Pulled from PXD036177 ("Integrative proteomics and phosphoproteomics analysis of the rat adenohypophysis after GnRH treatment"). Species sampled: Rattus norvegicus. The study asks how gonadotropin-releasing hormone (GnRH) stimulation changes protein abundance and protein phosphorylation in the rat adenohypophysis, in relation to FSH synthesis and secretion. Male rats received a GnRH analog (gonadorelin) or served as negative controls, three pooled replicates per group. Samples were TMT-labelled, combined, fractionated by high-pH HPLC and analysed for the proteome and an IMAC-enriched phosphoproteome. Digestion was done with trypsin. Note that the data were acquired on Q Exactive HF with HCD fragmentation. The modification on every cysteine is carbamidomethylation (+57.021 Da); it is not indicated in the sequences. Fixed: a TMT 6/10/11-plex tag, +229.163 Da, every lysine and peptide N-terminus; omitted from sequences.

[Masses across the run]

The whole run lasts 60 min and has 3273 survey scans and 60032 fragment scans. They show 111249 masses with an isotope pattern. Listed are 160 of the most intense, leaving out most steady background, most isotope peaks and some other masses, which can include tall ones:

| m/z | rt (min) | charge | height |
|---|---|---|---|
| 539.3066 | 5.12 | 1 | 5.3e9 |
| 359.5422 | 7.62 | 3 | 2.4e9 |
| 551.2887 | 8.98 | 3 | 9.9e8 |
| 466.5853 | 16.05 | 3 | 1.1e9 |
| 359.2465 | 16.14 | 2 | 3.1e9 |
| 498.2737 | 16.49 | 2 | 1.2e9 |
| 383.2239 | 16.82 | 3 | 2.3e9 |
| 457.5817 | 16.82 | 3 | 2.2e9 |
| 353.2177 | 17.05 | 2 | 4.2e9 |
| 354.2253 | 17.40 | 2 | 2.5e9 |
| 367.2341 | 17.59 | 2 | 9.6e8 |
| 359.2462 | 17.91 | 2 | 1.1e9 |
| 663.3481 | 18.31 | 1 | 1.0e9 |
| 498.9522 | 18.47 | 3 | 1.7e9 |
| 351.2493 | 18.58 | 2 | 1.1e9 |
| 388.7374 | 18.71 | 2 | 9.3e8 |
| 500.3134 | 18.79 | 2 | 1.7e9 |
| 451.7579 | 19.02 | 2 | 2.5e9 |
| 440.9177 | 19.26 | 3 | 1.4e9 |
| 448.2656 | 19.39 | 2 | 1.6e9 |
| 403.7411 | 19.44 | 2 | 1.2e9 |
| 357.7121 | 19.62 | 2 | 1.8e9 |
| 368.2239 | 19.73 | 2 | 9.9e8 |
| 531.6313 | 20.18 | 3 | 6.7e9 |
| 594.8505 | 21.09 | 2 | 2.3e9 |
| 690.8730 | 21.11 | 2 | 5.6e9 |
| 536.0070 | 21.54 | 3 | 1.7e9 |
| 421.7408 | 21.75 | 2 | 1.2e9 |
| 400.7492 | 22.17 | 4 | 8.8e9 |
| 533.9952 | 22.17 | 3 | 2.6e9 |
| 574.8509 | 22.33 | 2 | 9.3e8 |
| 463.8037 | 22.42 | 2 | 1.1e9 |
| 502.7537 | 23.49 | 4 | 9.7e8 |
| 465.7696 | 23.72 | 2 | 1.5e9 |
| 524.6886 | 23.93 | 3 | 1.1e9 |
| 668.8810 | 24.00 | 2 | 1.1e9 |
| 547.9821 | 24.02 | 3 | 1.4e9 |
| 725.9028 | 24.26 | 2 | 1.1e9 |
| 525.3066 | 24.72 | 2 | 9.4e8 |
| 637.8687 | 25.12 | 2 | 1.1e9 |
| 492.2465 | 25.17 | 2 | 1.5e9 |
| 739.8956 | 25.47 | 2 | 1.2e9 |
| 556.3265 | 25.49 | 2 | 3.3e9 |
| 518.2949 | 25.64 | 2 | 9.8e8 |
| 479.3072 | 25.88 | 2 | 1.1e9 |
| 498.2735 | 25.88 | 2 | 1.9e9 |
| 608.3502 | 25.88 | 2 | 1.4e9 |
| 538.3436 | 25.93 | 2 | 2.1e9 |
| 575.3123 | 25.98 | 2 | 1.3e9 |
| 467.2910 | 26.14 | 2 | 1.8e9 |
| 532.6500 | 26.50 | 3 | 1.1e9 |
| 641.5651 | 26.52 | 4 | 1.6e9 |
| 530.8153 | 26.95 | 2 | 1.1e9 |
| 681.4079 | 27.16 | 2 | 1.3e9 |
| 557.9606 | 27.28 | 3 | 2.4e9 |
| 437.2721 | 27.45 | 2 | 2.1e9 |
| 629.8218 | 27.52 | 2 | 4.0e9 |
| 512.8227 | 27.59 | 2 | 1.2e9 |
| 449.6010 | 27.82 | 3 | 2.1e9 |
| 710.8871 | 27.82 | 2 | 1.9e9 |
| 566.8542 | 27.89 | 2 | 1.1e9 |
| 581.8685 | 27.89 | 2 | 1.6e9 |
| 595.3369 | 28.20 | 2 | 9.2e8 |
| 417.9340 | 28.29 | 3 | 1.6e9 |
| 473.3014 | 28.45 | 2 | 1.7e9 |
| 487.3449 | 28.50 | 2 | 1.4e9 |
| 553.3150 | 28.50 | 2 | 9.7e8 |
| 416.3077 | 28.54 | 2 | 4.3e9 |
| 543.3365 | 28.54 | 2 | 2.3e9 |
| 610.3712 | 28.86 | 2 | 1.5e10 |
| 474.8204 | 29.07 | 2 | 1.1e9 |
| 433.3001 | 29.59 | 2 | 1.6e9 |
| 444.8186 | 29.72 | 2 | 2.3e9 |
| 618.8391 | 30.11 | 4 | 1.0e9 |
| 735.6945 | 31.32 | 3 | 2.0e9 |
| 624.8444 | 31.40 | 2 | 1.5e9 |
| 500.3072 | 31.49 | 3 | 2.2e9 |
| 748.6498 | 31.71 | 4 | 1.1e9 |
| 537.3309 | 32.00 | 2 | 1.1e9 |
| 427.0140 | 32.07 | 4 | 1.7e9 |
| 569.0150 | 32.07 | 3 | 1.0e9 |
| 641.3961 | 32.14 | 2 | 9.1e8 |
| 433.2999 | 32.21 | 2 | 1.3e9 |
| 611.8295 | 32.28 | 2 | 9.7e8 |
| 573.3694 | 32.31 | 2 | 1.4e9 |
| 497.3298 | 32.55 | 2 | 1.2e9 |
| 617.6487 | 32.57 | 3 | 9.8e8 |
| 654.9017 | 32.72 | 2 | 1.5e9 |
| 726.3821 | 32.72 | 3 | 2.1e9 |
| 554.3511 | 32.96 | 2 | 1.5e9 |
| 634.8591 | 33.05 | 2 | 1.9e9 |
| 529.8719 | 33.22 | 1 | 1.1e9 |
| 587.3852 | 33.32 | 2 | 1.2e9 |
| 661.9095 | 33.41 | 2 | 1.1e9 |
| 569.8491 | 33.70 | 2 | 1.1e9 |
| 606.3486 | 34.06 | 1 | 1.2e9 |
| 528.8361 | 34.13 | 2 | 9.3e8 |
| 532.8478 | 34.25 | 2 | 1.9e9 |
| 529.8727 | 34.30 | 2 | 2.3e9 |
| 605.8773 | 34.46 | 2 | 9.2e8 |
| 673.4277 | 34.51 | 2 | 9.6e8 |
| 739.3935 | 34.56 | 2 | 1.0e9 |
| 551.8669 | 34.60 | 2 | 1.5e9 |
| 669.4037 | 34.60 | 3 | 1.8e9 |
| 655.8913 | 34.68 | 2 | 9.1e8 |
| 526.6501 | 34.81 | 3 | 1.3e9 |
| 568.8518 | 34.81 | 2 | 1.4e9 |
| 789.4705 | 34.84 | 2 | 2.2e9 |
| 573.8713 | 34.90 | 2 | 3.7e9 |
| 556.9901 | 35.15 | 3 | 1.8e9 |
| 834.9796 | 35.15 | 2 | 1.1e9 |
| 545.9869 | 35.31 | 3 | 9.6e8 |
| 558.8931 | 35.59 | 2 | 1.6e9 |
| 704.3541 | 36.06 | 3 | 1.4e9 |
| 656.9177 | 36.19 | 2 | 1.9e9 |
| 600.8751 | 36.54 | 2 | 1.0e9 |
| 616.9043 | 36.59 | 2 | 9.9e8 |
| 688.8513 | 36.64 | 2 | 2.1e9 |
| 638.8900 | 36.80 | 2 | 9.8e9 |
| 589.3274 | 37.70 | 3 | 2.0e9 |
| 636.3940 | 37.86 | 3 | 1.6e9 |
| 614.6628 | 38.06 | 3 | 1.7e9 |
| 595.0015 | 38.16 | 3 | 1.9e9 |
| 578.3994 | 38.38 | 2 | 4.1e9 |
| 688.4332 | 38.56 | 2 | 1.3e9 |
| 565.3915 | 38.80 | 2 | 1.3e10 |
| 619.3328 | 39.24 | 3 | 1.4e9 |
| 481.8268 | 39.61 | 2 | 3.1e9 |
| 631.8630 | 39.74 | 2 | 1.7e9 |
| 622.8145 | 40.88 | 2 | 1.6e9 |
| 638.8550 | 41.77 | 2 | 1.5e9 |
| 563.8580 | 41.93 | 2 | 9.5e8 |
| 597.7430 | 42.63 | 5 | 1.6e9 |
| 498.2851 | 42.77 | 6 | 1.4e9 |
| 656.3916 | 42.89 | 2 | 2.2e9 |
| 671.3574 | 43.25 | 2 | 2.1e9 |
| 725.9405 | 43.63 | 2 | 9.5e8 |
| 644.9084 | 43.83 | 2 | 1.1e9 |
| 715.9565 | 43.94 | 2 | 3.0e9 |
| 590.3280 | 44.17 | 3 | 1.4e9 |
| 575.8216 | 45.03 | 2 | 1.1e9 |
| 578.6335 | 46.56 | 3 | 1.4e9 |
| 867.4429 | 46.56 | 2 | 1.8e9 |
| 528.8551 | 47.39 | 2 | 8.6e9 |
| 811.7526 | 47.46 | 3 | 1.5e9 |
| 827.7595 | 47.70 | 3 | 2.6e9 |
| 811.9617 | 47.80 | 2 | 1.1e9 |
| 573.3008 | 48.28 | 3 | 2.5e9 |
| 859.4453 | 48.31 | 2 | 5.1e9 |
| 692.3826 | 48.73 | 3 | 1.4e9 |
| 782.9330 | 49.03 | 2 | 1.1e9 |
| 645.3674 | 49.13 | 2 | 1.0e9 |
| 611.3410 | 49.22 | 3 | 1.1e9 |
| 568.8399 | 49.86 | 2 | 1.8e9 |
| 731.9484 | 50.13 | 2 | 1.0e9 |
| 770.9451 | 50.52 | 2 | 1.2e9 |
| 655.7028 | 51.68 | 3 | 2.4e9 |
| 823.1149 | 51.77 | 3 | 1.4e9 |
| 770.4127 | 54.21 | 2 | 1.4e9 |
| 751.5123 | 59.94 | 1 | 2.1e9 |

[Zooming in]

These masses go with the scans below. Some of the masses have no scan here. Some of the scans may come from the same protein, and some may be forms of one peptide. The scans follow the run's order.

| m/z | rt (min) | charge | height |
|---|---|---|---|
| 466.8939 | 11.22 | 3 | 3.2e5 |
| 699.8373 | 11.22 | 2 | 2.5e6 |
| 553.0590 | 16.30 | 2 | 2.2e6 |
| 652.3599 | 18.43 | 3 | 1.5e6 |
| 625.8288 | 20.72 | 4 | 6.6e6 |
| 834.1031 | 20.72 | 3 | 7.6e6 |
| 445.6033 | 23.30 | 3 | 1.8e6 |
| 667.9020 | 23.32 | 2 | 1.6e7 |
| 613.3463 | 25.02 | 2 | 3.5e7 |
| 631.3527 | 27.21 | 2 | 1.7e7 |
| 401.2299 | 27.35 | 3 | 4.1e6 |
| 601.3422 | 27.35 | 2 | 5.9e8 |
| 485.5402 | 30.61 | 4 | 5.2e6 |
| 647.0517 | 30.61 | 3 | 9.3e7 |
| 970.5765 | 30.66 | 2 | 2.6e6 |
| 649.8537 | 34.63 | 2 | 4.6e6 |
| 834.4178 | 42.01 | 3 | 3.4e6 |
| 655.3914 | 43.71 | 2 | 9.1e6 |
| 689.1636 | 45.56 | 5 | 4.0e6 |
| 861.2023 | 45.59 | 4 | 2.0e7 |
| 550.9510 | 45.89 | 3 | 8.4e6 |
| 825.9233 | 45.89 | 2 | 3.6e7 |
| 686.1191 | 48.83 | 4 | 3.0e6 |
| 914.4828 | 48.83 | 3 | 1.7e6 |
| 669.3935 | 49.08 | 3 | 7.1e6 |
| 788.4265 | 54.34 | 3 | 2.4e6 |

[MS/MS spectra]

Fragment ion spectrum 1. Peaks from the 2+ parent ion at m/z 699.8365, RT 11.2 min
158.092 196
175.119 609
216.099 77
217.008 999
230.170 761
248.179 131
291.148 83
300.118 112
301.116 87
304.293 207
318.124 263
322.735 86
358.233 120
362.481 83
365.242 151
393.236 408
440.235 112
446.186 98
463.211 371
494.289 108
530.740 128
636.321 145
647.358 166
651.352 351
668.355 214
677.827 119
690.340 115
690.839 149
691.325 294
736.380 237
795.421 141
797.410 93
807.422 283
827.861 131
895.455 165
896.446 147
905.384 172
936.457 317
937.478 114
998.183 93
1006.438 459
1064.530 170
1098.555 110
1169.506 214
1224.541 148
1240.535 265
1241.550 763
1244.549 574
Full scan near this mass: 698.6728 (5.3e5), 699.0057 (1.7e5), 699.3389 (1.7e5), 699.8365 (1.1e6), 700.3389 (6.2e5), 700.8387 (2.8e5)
What it could be:
  YTNQAEQCR - secure
Protein: Signal recognition particle subunit SRP72 (Srp72, A0A8I5ZUX3)
Assigned peaks: y1-NH3 at 158.092 | y1 at 175.119 | whole tag at 230.170 | y2-NH3 at 318.124 | a1 at 365.242 | b1 at 393.236 | y3-NH3 at 446.186 | y3 at 463.211 | b2 at 494.289 | prec-H2O++ at 690.839 | prec-NH3++ at 691.325 | b4 at 736.380 | b5 at 807.422 | y7 at 905.384 | b6 at 936.457 | y8 at 1006.438 | b7 at 1064.530 | b8 at 1224.541

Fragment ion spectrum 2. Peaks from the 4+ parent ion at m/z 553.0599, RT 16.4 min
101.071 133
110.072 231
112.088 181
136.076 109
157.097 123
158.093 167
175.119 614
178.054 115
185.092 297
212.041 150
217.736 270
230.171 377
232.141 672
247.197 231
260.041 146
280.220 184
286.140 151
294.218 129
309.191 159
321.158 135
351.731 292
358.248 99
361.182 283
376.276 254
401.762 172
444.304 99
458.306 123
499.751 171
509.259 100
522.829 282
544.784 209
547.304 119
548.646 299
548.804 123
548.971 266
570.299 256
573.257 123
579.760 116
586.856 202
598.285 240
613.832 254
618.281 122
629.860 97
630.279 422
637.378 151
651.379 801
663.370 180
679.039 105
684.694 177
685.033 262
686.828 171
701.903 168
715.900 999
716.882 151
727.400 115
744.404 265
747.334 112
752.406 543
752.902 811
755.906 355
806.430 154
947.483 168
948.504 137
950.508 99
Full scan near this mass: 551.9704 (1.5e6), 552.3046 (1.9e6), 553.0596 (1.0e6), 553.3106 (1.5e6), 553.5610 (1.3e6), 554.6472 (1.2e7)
What it could be:
  KDTSVDPGQPRPPSNR - outside chance
Protein: RING-type E3 ubiquitin transferase (Trim24, A6IEQ8), if the peptide is right
Assigned peaks: immonium Q at 101.071 | immonium R-NH3 at 112.088 | y1-NH3 at 158.093 | y1 at 175.119 | whole tag at 230.171 | b1++ at 294.218 | b2++ at 351.731 | y10-NH3++ at 544.784 | b11+++ at 547.304 | prec-NH3++++ at 548.804 | y5 at 570.299 | b8++ at 629.860 | b15+++ at 679.039 | y7-NH3 at 806.430

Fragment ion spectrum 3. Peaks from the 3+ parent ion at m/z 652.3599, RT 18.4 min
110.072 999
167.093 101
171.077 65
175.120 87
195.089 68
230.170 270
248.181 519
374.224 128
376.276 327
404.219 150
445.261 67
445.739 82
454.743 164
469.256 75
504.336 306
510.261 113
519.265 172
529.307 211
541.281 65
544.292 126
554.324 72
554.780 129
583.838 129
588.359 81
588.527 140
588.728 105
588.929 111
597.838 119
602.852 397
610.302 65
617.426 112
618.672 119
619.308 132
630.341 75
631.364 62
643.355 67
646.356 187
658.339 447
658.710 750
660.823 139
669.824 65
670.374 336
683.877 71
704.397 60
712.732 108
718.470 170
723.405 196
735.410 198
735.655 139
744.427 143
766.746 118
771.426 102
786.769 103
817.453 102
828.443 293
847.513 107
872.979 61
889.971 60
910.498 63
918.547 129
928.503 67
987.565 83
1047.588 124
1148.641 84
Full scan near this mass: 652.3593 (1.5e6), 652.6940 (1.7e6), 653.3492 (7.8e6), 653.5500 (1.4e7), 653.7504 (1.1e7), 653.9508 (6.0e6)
What it could be:
  SAGPQHTEAETIQK - secure
Protein: General vesicular transport factor p115 (Uso1, P41542)
Assigned peaks: immonium H at 110.072 | whole tag at 230.170 | y1 at 376.276 | b6++ at 404.219 | b3 at 445.261 | b7-H2O++ at 445.739 | b7++ at 454.743 | y2 at 504.336 | b8-H2O++ at 510.261 | b8++ at 519.265 | b9++ at 554.780 | b10-H2O++ at 610.302 | y3 at 617.426 | b10++ at 619.308 | y9++ at 643.355 | prec-H2O+++ at 646.356 | b11-H2O++ at 660.823 | b11++ at 669.824 | b5 at 670.374 | y4 at 718.470 | y5 at 847.513 | y6 at 918.547 | y7 at 1047.588 | y8 at 1148.641

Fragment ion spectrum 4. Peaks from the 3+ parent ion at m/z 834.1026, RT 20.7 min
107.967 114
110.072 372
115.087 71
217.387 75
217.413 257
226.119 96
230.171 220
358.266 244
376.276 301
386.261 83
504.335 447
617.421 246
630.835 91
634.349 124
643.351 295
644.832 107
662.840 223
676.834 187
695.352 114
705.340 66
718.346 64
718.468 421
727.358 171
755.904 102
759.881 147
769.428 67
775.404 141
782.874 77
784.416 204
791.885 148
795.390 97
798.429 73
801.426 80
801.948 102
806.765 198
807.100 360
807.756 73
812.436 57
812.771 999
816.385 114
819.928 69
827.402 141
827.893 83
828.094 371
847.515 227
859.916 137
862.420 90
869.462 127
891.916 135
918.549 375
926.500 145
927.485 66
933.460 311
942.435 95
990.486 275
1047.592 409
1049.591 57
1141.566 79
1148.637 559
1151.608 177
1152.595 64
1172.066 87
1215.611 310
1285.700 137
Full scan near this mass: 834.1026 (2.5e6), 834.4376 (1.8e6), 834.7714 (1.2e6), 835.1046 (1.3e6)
Relative to scan 3, this peptide measures about 545.23 Da heavier. Recurring here: scan 3's y2, y3, y4, y5, y6, y7, y8 and y9++. Moved by the same mass, divided by the ion's charge: scan 3's b3 to 990.486 (b9 here), b5 to 1215.611 (b11 here), b6++ to 676.834 (b12++ here), b7++ to 727.358 (b13++ here), b8++ to 791.885 (b14++ here).
What it could be:
  GVM[+15.9949]GGQSAGPQHTEAETIQK - secure
Protein: General vesicular transport factor p115 (Uso1, P41542)
Assigned peaks: immonium H at 110.072 | int PQ at 226.119 | whole tag at 230.171 | a2 at 358.266 | y1 at 376.276 | b2 at 386.261 | y2 at 504.335 | y3 at 617.421 | y9-H2O++ at 634.349 | y9++ at 643.351 | b12++ at 676.834 | b13-H2O++ at 718.346 | y4 at 718.468 | b13++ at 727.358 | y11++ at 755.904 | b6 at 775.404 | b14-H2O++ at 782.874 | y12++ at 784.416 | b14++ at 791.885 | b7-CH4SO at 798.429 | prec-CH4SO+++ at 812.771 | y13++ at 819.928 | b15++ at 827.402 | prec-H2O+++ at 828.094 | y5 at 847.515 | b7 at 862.420 | b16++ at 891.916 | y6 at 918.549 | y15++ at 927.485 | b8 at 933.460 | b17++ at 942.435 | b9 at 990.486 | y7 at 1047.592 | y8 at 1148.637 | b11-CH4SO at 1151.608 | b11 at 1215.611 | y9 at 1285.700

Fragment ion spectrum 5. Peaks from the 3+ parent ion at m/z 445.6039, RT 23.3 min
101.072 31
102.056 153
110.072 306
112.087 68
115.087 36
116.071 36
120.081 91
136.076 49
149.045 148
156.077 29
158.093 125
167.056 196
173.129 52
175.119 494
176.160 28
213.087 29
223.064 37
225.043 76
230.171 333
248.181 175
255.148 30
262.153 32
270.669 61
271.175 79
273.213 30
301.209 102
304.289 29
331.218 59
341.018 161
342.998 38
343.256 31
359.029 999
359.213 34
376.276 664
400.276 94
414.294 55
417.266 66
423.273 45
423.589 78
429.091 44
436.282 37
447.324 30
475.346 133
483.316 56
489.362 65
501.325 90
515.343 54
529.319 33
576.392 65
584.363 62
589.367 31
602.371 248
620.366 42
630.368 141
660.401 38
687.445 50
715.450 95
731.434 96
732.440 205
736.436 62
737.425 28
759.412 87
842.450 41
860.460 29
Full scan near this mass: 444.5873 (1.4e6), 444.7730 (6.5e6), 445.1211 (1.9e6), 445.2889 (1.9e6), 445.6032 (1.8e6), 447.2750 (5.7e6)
What it could be:
  AVTEETVK - secure
Protein: Tryptophan--tRNA ligase, cytoplasmic (Wars1, Q6P7B0)
Assigned peaks: immonium E at 102.056 | whole tag at 230.171 | a1 at 273.213 | b1 at 301.209 | y1 at 376.276 | b2 at 400.276 | y2 at 475.346 | b3-H2O at 483.316 | b3 at 501.325 | y3 at 576.392 | a4 at 602.371 | b4 at 630.368 | b5 at 759.412 | b6-H2O at 842.450 | b6 at 860.460

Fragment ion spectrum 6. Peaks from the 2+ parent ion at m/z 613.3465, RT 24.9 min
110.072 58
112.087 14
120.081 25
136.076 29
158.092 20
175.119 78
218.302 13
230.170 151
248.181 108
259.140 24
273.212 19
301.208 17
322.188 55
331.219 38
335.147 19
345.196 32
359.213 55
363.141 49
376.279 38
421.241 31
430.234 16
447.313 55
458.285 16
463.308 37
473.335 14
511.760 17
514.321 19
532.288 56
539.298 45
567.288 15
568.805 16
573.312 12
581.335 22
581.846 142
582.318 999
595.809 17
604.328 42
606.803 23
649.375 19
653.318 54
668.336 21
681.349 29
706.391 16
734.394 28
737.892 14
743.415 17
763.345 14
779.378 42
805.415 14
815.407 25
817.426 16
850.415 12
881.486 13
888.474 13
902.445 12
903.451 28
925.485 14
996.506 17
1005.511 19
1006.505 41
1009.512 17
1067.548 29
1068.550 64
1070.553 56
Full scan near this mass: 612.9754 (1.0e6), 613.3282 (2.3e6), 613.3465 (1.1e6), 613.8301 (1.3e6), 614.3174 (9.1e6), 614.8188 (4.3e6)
What it could be: unassigned

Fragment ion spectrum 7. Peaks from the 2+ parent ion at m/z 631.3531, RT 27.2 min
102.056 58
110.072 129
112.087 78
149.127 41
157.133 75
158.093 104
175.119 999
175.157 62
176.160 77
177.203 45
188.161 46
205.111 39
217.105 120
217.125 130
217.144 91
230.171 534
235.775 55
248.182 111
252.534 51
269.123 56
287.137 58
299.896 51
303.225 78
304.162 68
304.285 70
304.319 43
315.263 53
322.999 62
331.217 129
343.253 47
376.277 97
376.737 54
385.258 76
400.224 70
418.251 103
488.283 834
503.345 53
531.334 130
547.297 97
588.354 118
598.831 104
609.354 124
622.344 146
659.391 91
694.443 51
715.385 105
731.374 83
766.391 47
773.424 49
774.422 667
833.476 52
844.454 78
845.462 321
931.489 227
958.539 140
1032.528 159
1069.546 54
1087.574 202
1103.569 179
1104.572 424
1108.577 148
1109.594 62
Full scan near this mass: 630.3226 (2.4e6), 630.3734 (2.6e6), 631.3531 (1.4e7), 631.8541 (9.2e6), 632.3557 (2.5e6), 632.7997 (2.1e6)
What it could be:
  TSLGADALER - secure
Protein: Protein mono-ADP-ribosyltransferase PARP12 (Parp12, A6IET7)
Assigned peaks: immonium E at 102.056 | immonium R-NH3 at 112.087 | y1-NH3 at 158.093 | y1 at 175.119 | whole tag at 230.171 | y2-NH3 at 287.137 | a1 at 303.225 | y2 at 304.162 | b1 at 331.217 | y3-NH3 at 400.224 | b2 at 418.251 | y4 at 488.283 | a3 at 503.345 | b3 at 531.334 | b4 at 588.354 | prec-H2O++ at 622.344 | b5 at 659.391 | y7 at 731.374 | b6 at 774.422 | y8 at 844.454 | b7 at 845.462 | y9 at 931.489 | b8 at 958.539 | b9 at 1087.574

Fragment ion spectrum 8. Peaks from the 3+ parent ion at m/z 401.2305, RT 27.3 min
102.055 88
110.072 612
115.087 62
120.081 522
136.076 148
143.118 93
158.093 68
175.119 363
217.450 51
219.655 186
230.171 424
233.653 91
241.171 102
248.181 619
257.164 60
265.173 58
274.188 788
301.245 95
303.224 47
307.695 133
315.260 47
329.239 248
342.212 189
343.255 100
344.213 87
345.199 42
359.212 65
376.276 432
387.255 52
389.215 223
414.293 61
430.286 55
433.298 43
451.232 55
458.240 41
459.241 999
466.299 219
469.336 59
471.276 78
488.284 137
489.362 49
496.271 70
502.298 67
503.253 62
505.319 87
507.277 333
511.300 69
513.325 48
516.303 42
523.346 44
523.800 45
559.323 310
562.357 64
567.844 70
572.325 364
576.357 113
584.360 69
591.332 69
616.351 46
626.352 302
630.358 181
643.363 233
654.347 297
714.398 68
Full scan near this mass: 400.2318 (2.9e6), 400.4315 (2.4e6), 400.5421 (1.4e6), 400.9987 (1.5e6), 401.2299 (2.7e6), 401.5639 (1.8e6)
What it could be:
  NDLAAVDVR - secure
Protein: Nucleolin (Ncl, P13383)
Assigned peaks: y1-NH3 at 158.093 | y1 at 175.119 | whole tag at 230.171 | y2-NH3 at 257.164 | y2 at 274.188 | b1 at 344.213 | y3 at 389.215 | b2 at 459.241 | y4 at 488.284 | y5 at 559.323 | b3 at 572.325 | y6 at 630.358 | b4 at 643.363 | b5 at 714.398

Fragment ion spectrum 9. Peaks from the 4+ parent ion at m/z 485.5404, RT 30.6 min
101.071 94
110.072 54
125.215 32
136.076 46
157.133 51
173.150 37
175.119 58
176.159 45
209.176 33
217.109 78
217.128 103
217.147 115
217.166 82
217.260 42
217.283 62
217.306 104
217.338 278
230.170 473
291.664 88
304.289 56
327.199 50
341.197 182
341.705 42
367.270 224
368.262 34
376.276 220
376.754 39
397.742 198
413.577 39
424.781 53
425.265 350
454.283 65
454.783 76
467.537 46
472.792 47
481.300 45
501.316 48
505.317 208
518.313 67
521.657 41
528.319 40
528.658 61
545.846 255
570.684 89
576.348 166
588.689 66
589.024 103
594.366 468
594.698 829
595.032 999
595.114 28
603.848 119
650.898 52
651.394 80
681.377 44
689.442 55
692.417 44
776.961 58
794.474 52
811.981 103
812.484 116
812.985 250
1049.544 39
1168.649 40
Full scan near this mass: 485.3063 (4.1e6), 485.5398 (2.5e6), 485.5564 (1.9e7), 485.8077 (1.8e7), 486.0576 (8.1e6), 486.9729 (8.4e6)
What it could be:
  SHQVLLQSQLAEK - secure
Protein: General vesicular transport factor p115 (Uso1, P41542)
Assigned peaks: immonium Q at 101.071 | immonium H at 110.072 | whole tag at 230.170 | b3++ at 291.664 | b4++ at 341.197 | y1 at 376.276 | b5++ at 397.742 | b6++ at 454.283 | y2 at 505.317 | b7++ at 518.313 | y3 at 576.348 | b4 at 681.377 | y4 at 689.442 | b5 at 794.474 | y12++ at 811.981 | y12++ M+1 at 812.484

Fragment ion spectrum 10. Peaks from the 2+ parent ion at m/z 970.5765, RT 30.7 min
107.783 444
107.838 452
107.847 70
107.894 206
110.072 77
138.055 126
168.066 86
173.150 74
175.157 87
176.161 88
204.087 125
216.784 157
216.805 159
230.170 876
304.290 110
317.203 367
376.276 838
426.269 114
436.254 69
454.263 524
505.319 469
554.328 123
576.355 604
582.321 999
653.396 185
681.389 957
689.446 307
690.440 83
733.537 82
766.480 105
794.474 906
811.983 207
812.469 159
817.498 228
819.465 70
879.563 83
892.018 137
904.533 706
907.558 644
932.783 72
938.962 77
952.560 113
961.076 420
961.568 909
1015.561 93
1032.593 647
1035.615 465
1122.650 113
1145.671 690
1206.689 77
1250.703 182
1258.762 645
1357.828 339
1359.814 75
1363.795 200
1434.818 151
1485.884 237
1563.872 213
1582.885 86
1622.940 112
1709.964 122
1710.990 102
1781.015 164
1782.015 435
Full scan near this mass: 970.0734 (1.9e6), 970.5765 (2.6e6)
What it could be:
  SHQVLLQSQLAEK picked at isotope +1 - secure
Protein: General vesicular transport factor p115 (Uso1, P41542)
Assigned peaks: immonium H at 110.072 | whole tag at 230.170 | b1 at 317.203 | y1 at 376.276 | a2 at 426.269 | b2-H2O at 436.254 | b2 at 454.263 | y2 at 505.319 | a3 at 554.328 | y3 at 576.355 | b3 at 582.321 | a4 at 653.396 | b4 at 681.389 | y4 at 689.446 | a5 at 766.480 | b5 at 794.474 | y12++ at 811.983 | y5 at 817.498 | a6 at 879.563 | y6 at 904.533 | b6 at 907.558 | prec-H2O++ at 961.076 | prec-NH3++ at 961.568 | y7-NH3 at 1015.561 | y7 at 1032.593 | b7 at 1035.615 | b8 at 1122.650 | y8 at 1145.671 | b9 at 1250.703 | y9 at 1258.762 | y10 at 1357.828 | b10 at 1363.795 | b11 at 1434.818 | y11 at 1485.884 | b12 at 1563.872 | y12 at 1622.940

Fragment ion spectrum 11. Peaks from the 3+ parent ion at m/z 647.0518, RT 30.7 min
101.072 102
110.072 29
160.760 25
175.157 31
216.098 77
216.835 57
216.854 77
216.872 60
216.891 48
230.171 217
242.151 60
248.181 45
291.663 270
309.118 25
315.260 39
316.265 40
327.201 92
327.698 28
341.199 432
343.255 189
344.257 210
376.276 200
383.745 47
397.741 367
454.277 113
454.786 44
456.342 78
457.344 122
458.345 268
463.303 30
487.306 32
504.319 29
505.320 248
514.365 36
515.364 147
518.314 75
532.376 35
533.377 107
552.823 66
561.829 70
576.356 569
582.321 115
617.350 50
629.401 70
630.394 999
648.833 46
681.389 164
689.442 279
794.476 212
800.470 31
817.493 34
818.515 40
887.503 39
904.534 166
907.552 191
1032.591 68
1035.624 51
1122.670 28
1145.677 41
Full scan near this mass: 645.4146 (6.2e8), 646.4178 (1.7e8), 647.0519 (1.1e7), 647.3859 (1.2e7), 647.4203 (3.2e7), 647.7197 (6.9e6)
The same neutral mass as scan 9, at another charge and at about the same time. Recurring here: scan 9's b5, b5++, b6++, b7++, y1, y2, y3 and y4.
What it could be:
  SHQVLLQSQLAEK - secure
Protein: General vesicular transport factor p115 (Uso1, P41542)
Assigned peaks: immonium Q at 101.072 | immonium H at 110.072 | int QS at 216.098 | whole tag at 230.171 | int LQ at 242.151 | b3++ at 291.663 | b4++ at 341.199 | y1 at 376.276 | b5++ at 397.741 | b6++ at 454.277 | y2-H2O at 487.306 | y2 at 505.320 | b7++ at 518.314 | b8-H2O++ at 552.823 | b8++ at 561.829 | y3 at 576.356 | b3 at 582.321 | b9-NH3++ at 617.350 | b4 at 681.389 | y4 at 689.442 | b5 at 794.476 | y5-NH3 at 800.470 | y5 at 817.493 | y6-NH3 at 887.503 | y6 at 904.534 | b6 at 907.552 | y7 at 1032.591 | b7 at 1035.624 | y8 at 1145.677

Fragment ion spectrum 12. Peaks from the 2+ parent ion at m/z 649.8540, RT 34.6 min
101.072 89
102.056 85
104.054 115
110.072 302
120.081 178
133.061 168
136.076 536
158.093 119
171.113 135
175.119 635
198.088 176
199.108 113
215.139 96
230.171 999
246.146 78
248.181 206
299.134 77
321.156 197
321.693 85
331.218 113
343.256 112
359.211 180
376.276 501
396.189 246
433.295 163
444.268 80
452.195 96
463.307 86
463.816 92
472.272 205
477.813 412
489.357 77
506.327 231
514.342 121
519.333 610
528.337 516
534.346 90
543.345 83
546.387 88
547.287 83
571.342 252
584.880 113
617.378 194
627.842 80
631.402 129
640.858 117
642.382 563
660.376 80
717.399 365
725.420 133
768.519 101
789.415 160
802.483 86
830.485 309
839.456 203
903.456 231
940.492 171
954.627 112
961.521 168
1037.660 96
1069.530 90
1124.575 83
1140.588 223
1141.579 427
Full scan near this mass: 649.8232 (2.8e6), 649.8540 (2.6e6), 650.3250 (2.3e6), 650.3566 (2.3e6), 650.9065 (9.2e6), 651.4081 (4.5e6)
What it could be:
  ESTLGIMYR - secure
Protein: Integrator complex subunit 8 (Ints8, A0A0G2K0V1)
Assigned peaks: immonium E at 102.056 | immonium M at 104.054 | immonium Y at 136.076 | y1-NH3 at 158.093 | y1 at 175.119 | whole tag at 230.171 | y2-NH3 at 321.156 | a1 at 331.218 | b1 at 359.211 | y3-NH3 at 452.195 | b3 at 547.287 | b4 at 660.376 | b5 at 717.399 | a6 at 802.483 | b6 at 830.485 | y8 at 940.492 | b7 at 961.521 | b8 at 1124.575

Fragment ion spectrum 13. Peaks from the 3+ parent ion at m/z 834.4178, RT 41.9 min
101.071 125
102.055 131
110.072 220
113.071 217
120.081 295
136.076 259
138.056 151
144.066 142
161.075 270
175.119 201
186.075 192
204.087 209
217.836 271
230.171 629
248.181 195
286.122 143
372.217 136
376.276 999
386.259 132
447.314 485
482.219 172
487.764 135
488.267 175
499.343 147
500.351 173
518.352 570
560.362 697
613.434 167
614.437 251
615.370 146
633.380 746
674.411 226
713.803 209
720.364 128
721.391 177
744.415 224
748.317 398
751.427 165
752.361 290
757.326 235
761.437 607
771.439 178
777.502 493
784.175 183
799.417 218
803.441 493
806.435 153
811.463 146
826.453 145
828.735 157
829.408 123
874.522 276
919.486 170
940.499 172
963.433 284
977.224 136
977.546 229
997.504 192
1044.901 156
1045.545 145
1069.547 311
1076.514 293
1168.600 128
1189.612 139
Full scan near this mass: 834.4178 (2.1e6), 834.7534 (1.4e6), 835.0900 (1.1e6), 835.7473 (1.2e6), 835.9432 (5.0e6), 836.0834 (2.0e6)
What it could be:
  DLDNM[+15.9949]ELIENAYCNPSK picked at isotope +1 - uncertain
Protein: Protein mono-ADP-ribosyltransferase PARP12 (Parp12, A6IET7), if the peptide is right
Assigned peaks: immonium E at 102.055 | immonium Y at 136.076 | whole tag at 230.171 | y1 at 376.276 | y3 at 560.362 | y4 at 674.411 | b6 at 963.433 | y6 at 997.504 | b7 at 1076.514 | b8 at 1189.612

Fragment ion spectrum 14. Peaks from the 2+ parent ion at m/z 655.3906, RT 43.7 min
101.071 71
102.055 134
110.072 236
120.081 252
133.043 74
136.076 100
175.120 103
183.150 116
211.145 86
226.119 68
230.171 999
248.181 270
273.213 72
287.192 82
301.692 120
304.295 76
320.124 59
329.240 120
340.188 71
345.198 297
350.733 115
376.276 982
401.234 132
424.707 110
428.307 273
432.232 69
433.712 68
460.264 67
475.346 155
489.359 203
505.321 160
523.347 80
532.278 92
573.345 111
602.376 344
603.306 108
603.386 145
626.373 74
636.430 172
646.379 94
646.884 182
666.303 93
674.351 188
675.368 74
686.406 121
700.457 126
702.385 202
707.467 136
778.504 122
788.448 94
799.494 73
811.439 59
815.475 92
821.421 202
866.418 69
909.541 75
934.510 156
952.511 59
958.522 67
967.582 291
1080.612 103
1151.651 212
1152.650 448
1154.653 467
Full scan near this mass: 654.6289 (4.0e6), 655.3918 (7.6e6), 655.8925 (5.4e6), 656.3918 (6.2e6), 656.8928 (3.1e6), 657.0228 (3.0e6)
What it could be:
  GNMAAFLK - secure
Protein: Integrator complex subunit 8 (Ints8, A0A0G2K0V1)
Assigned peaks: immonium F at 120.081 | whole tag at 230.171 | b1 at 287.192 | y1 at 376.276 | b2 at 401.234 | y2 at 489.359 | b3 at 532.278 | y3 at 636.430 | prec-H2O++ at 646.379 | b5 at 674.351 | y4 at 707.467 | y5 at 778.504 | b6 at 821.421 | y6 at 909.541 | b7 at 934.510
Probable second peptide in the scan: ETIELTEDGKPLEVPEK, charge 4, m/z 654.38; its peaks: b2 at 460.264 | y2 at 505.321 | b3 at 573.345 | y3 at 602.376 | b4 at 702.385 | b5 at 815.475

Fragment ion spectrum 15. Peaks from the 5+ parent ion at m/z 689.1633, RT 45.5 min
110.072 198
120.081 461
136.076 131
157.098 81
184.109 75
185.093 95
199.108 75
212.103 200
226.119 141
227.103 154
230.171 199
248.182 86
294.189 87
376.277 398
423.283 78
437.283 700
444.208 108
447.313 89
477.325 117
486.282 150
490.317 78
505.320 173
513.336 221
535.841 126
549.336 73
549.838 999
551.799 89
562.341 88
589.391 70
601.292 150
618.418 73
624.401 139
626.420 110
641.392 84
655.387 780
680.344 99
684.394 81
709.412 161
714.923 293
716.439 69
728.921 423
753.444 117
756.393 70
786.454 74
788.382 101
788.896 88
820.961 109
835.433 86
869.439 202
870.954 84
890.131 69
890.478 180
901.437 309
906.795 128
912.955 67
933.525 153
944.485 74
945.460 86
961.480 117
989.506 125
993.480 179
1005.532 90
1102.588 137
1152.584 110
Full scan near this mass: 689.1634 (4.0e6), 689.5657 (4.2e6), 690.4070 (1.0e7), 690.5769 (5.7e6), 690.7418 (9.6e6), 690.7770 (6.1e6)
What it could be:
  ASQKPQPNFPSPEYM[+15.9949]IFDHEFTK - secure
Protein: General vesicular transport factor p115 (Uso1, P41542)
Assigned peaks: immonium H at 110.072 | immonium F at 120.081 | immonium Y at 136.076 | int PS-CO at 157.098 | int PN-CO at 184.109 | int PS at 185.093 | int PE-CO at 199.108 | int PN at 212.103 | int PQ at 226.119 | int PE at 227.103 | whole tag at 230.171 | y1 at 376.277 | b4++ at 437.283 | y2 at 477.325 | b6++ at 549.838 | y12+++ at 601.292 | y3 at 624.401 | b8++ at 655.387 | b9++ at 728.921 | y4 at 753.444 | y10-CH4SO++ at 756.393 | y10++ at 788.382 | b11++ at 820.961 | y12-CH4SO++ at 869.439 | y12++ at 901.437 | y14-CH4SO++ at 961.480 | y14++ at 993.480 | y6 at 1005.532 | y7 at 1152.584

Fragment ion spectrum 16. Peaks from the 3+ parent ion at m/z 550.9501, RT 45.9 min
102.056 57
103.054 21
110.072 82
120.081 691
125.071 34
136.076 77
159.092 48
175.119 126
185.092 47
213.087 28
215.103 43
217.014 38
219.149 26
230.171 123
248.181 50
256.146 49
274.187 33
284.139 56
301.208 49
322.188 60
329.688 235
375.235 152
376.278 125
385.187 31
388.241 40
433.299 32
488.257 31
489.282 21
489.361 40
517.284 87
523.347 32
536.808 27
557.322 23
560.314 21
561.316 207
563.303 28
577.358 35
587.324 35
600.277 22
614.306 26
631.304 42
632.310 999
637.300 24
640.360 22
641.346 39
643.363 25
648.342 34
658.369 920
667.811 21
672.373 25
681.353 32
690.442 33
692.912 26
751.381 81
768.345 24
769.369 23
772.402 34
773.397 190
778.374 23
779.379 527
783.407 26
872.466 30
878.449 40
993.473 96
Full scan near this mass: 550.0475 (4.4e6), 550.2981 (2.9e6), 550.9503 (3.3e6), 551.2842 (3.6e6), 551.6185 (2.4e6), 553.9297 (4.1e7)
What it could be:
  ASEDFVDPWTVR - secure
Protein: Tryptophan--tRNA ligase, cytoplasmic (Wars1, Q6P7B0)
Assigned peaks: immonium E at 102.056 | immonium F at 120.081 | immonium W at 159.092 | y1 at 175.119 | int DP-CO at 185.092 | int DP at 213.087 | int VD at 215.103 | whole tag at 230.171 | int PW-CO at 256.146 | y2 at 274.187 | int PW at 284.139 | b1 at 301.208 | y5++ at 329.688 | y3 at 375.235 | int PWT at 385.187 | b2 at 388.241 | b3 at 517.284 | y4 at 561.316 | b4-H2O at 614.306 | b4 at 632.310 | y5-H2O at 640.360 | y5-NH3 at 641.346 | y5 at 658.369 | a5 at 751.381 | y6 at 773.397 | b5 at 779.379 | y7 at 872.466 | b6 at 878.449 | b7 at 993.473

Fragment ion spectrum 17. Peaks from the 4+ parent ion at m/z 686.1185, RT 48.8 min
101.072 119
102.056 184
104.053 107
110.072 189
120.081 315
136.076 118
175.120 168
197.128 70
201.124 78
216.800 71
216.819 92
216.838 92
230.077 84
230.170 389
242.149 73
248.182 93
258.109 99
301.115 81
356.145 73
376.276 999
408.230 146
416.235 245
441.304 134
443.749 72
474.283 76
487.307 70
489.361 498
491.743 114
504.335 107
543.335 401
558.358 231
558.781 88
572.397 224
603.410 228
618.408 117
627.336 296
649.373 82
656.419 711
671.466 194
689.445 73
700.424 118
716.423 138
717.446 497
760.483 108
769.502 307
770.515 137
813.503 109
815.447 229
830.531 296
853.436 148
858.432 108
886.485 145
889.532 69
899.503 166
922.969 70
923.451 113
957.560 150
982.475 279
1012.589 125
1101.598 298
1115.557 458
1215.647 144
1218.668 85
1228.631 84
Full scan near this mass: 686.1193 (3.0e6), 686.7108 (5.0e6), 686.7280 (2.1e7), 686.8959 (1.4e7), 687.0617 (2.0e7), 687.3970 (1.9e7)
What it could be:
  AIELLQEFSDQHPEN[+0.9840]AAEIK - probable
Protein: Signal recognition particle subunit SRP72 (Srp72, A0A8I5ZUX3)
Assigned peaks: immonium Q at 101.072 | immonium E at 102.056 | immonium H at 110.072 | immonium F at 120.081 | whole tag at 230.170 | int N[+0.9840]AA at 258.109 | y1 at 376.276 | y2 at 489.361 | b3 at 543.335 | y3 at 618.408 | b4 at 656.419 | y4 at 689.445 | y5 at 760.483 | b5 at 769.502 | y13++ at 858.432 | b15-H2O++ at 982.475 | y8 at 1101.598

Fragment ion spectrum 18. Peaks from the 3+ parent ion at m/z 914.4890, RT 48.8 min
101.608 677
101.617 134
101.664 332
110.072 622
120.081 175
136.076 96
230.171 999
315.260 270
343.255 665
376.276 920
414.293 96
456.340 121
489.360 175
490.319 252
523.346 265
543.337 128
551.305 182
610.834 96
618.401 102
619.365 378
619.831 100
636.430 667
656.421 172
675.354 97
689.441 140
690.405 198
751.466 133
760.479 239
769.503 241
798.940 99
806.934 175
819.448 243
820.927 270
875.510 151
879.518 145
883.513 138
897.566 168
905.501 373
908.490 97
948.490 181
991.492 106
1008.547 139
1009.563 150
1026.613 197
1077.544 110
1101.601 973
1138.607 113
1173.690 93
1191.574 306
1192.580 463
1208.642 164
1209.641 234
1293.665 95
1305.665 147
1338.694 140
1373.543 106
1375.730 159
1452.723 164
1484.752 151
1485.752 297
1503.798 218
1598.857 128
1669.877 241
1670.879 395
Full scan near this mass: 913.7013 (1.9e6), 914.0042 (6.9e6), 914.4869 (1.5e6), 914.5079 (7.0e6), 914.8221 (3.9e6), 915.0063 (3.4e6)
Same neutral mass as scan 17, at another charge and at about the same time. Recurring here: scan 17's b4, b5, y1, y2, y3, y4, y5 and y8.
What it could be:
  AIELLQEFSDQHPEN[+0.9840]AAEIK - secure
Protein: Signal recognition particle subunit SRP72 (Srp72, A0A8I5ZUX3)
Assigned peaks: immonium H at 110.072 | immonium F at 120.081 | whole tag at 230.171 | y1 at 376.276 | b2 at 414.293 | y2 at 489.360 | b3 at 543.337 | y8++ at 551.305 | y9-H2O++ at 610.834 | y3 at 618.401 | y9++ at 619.831 | b4 at 656.421 | y10-NH3++ at 675.354 | y4 at 689.441 | y5 at 760.479 | b5 at 769.503 | b12++ at 820.927 | y6 at 875.510 | b6 at 897.566 | prec-H2O+++ at 908.490 | b15++ at 991.492 | b7 at 1026.613 | y8 at 1101.601 | b8 at 1173.690 | b10 at 1375.730 | b11 at 1503.798

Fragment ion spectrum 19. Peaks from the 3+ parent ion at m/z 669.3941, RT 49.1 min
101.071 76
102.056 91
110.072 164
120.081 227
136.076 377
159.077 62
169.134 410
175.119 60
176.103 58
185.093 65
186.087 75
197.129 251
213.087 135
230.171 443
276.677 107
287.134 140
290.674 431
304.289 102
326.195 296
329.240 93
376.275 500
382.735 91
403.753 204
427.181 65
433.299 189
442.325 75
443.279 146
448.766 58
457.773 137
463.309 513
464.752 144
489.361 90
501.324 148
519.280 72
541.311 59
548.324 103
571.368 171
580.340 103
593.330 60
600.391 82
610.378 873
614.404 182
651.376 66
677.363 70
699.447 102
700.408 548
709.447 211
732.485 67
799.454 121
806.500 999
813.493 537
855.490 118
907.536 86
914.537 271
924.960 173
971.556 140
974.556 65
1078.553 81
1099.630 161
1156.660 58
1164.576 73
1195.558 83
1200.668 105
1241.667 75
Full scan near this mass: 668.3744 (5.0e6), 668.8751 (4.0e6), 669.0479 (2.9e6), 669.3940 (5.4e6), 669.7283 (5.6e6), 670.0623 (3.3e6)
What it could be:
  VLEQ[+0.9840]LTGQTPVFSK - secure
Protein: Large ribosomal subunit protein uL5 (Rpl11, P62914)
Assigned peaks: immonium Q at 101.071 | immonium E at 102.056 | immonium F at 120.081 | int TG at 159.077 | int PV-CO at 169.134 | int GQ at 186.087 | int PV at 197.129 | whole tag at 230.171 | int TGQ at 287.134 | b1 at 329.240 | y1 at 376.275 | y5++ at 403.753 | b2 at 442.325 | y2 at 463.309 | b3 at 571.368 | y3 at 610.378 | b4 at 700.408 | y4 at 709.447 | y5 at 806.500 | b5 at 813.493 | y6 at 907.536 | b6 at 914.537 | b7 at 971.556 | b8 at 1099.630 | b9 at 1200.668

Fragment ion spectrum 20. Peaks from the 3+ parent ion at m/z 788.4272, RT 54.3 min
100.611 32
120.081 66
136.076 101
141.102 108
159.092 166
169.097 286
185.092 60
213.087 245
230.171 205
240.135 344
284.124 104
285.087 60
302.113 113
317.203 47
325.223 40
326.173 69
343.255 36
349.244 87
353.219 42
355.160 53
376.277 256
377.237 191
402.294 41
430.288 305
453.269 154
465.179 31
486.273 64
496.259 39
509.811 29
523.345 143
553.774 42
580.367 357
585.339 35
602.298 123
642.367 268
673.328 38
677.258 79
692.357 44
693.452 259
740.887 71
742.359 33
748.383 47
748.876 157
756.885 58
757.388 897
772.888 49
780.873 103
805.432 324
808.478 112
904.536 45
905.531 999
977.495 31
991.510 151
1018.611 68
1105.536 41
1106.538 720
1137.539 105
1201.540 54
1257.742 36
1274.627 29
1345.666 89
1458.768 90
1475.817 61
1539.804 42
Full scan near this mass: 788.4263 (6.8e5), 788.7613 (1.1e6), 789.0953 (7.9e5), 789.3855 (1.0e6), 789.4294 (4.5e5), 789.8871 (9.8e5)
What it could be:
  SIPDYWDPAALPDLGFK - secure
Protein: Protein mono-ADP-ribosyltransferase PARP12 (Parp12, A6IET7)
Assigned peaks: immonium F at 120.081 | immonium Y at 136.076 | int PA-CO at 141.102 | immonium W at 159.092 | int PA at 169.097 | int PD-CO at 185.092 | int PD at 213.087 | whole tag at 230.171 | int PAA at 240.135 | int DPA at 284.124 | int WD at 302.113 | b1 at 317.203 | int IPD at 326.173 | int PAAL at 353.219 | int DPAA at 355.160 | y1 at 376.277 | a2 at 402.294 | b2 at 430.288 | y6++ at 453.269 | int DYW at 465.179 | y7++ at 509.811 | y2 at 523.345 | y3 at 580.367 | b4 at 642.367 | int PDYWD at 677.258 | y4 at 693.452 | b5 at 805.432 | y5 at 808.478 | y6 at 905.531 | b6 at 991.510 | y7 at 1018.611 | b7 at 1106.538 | y10 at 1257.742 | b9 at 1274.627 | b10 at 1345.666

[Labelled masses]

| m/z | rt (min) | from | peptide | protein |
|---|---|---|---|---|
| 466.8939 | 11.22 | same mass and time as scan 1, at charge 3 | YTNQAEQCR | Srp72 |
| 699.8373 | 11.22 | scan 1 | YTNQAEQCR | Srp72 |
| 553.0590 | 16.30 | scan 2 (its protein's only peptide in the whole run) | KDTSVDPGQPRPPSNR (only a guess) | Trim24, if the peptide is right (rests on one peptide) |
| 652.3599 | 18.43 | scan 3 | SAGPQHTEAETIQK | Uso1 |
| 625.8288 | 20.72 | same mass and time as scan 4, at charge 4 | GVM[+15.9949]GGQSAGPQHTEAETIQK | Uso1 |
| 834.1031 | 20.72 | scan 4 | GVM[+15.9949]GGQSAGPQHTEAETIQK | Uso1 |
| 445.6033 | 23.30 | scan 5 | AVTEETVK | Wars1 |
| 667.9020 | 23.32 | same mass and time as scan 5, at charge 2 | AVTEETVK | Wars1 |
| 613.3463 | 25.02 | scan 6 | unknown | - |
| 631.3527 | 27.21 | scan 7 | TSLGADALER | Parp12 |
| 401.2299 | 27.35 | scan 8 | NDLAAVDVR | Ncl |
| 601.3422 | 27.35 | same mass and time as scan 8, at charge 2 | NDLAAVDVR | Ncl |
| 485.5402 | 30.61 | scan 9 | SHQVLLQSQLAEK | Uso1 |
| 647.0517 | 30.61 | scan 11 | SHQVLLQSQLAEK | Uso1 |
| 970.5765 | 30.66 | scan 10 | SHQVLLQSQLAEK picked at isotope +1 | Uso1 |
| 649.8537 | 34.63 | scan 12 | ESTLGIMYR | Ints8 |
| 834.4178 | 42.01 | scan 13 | DLDNM[+15.9949]ELIENAYCNPSK picked at isotope +1 (uncertain) | Parp12, if the peptide is right |
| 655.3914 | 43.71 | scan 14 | GNMAAFLK | Ints8 |
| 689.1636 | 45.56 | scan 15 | ASQKPQPNFPSPEYM[+15.9949]IFDHEFTK | Uso1 |
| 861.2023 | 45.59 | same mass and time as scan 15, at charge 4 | ASQKPQPNFPSPEYM[+15.9949]IFDHEFTK | Uso1 |
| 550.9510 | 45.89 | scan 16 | ASEDFVDPWTVR | Wars1 |
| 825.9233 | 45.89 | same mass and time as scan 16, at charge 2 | ASEDFVDPWTVR | Wars1 |
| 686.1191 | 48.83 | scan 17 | AIELLQEFSDQHPEN[+0.9840]AAEIK | Srp72 |
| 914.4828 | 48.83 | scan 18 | AIELLQEFSDQHPEN[+0.9840]AAEIK | Srp72 |
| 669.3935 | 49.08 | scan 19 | VLEQ[+0.9840]LTGQTPVFSK | Rpl11 |
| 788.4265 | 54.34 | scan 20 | SIPDYWDPAALPDLGFK | Parp12 |

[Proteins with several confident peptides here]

- Scans 1, 17 and 18: 2 peptides of Signal recognition particle subunit SRP72 (Srp72, A0A8I5ZUX3). These scans cover residues 347-355 and 388-407 of its 702 residues.
- Scans 3, 4, 9, 10, 11 and 15: 4 peptides of General vesicular transport factor p115 (Uso1, P41542). These scans cover residues 6-25, 593-615 and 744-756 of its 959 residues.
- Scans 5 and 16: 2 peptides of Tryptophan--tRNA ligase, cytoplasmic (Wars1, Q6P7B0). These scans cover residues 84-95 and 455-462 of its 481 residues.
- Scans 7 and 20: 2 peptides of Protein mono-ADP-ribosyltransferase PARP12 (Parp12, A6IET7). These scans cover residues 33-42 and 488-504 of its 706 residues. Scan 13 may belong here too.
- Scans 12 and 14: 2 peptides of Integrator complex subunit 8 (Ints8, A0A0G2K0V1). These scans cover residues 516-523 and 825-833 of its 1074 residues.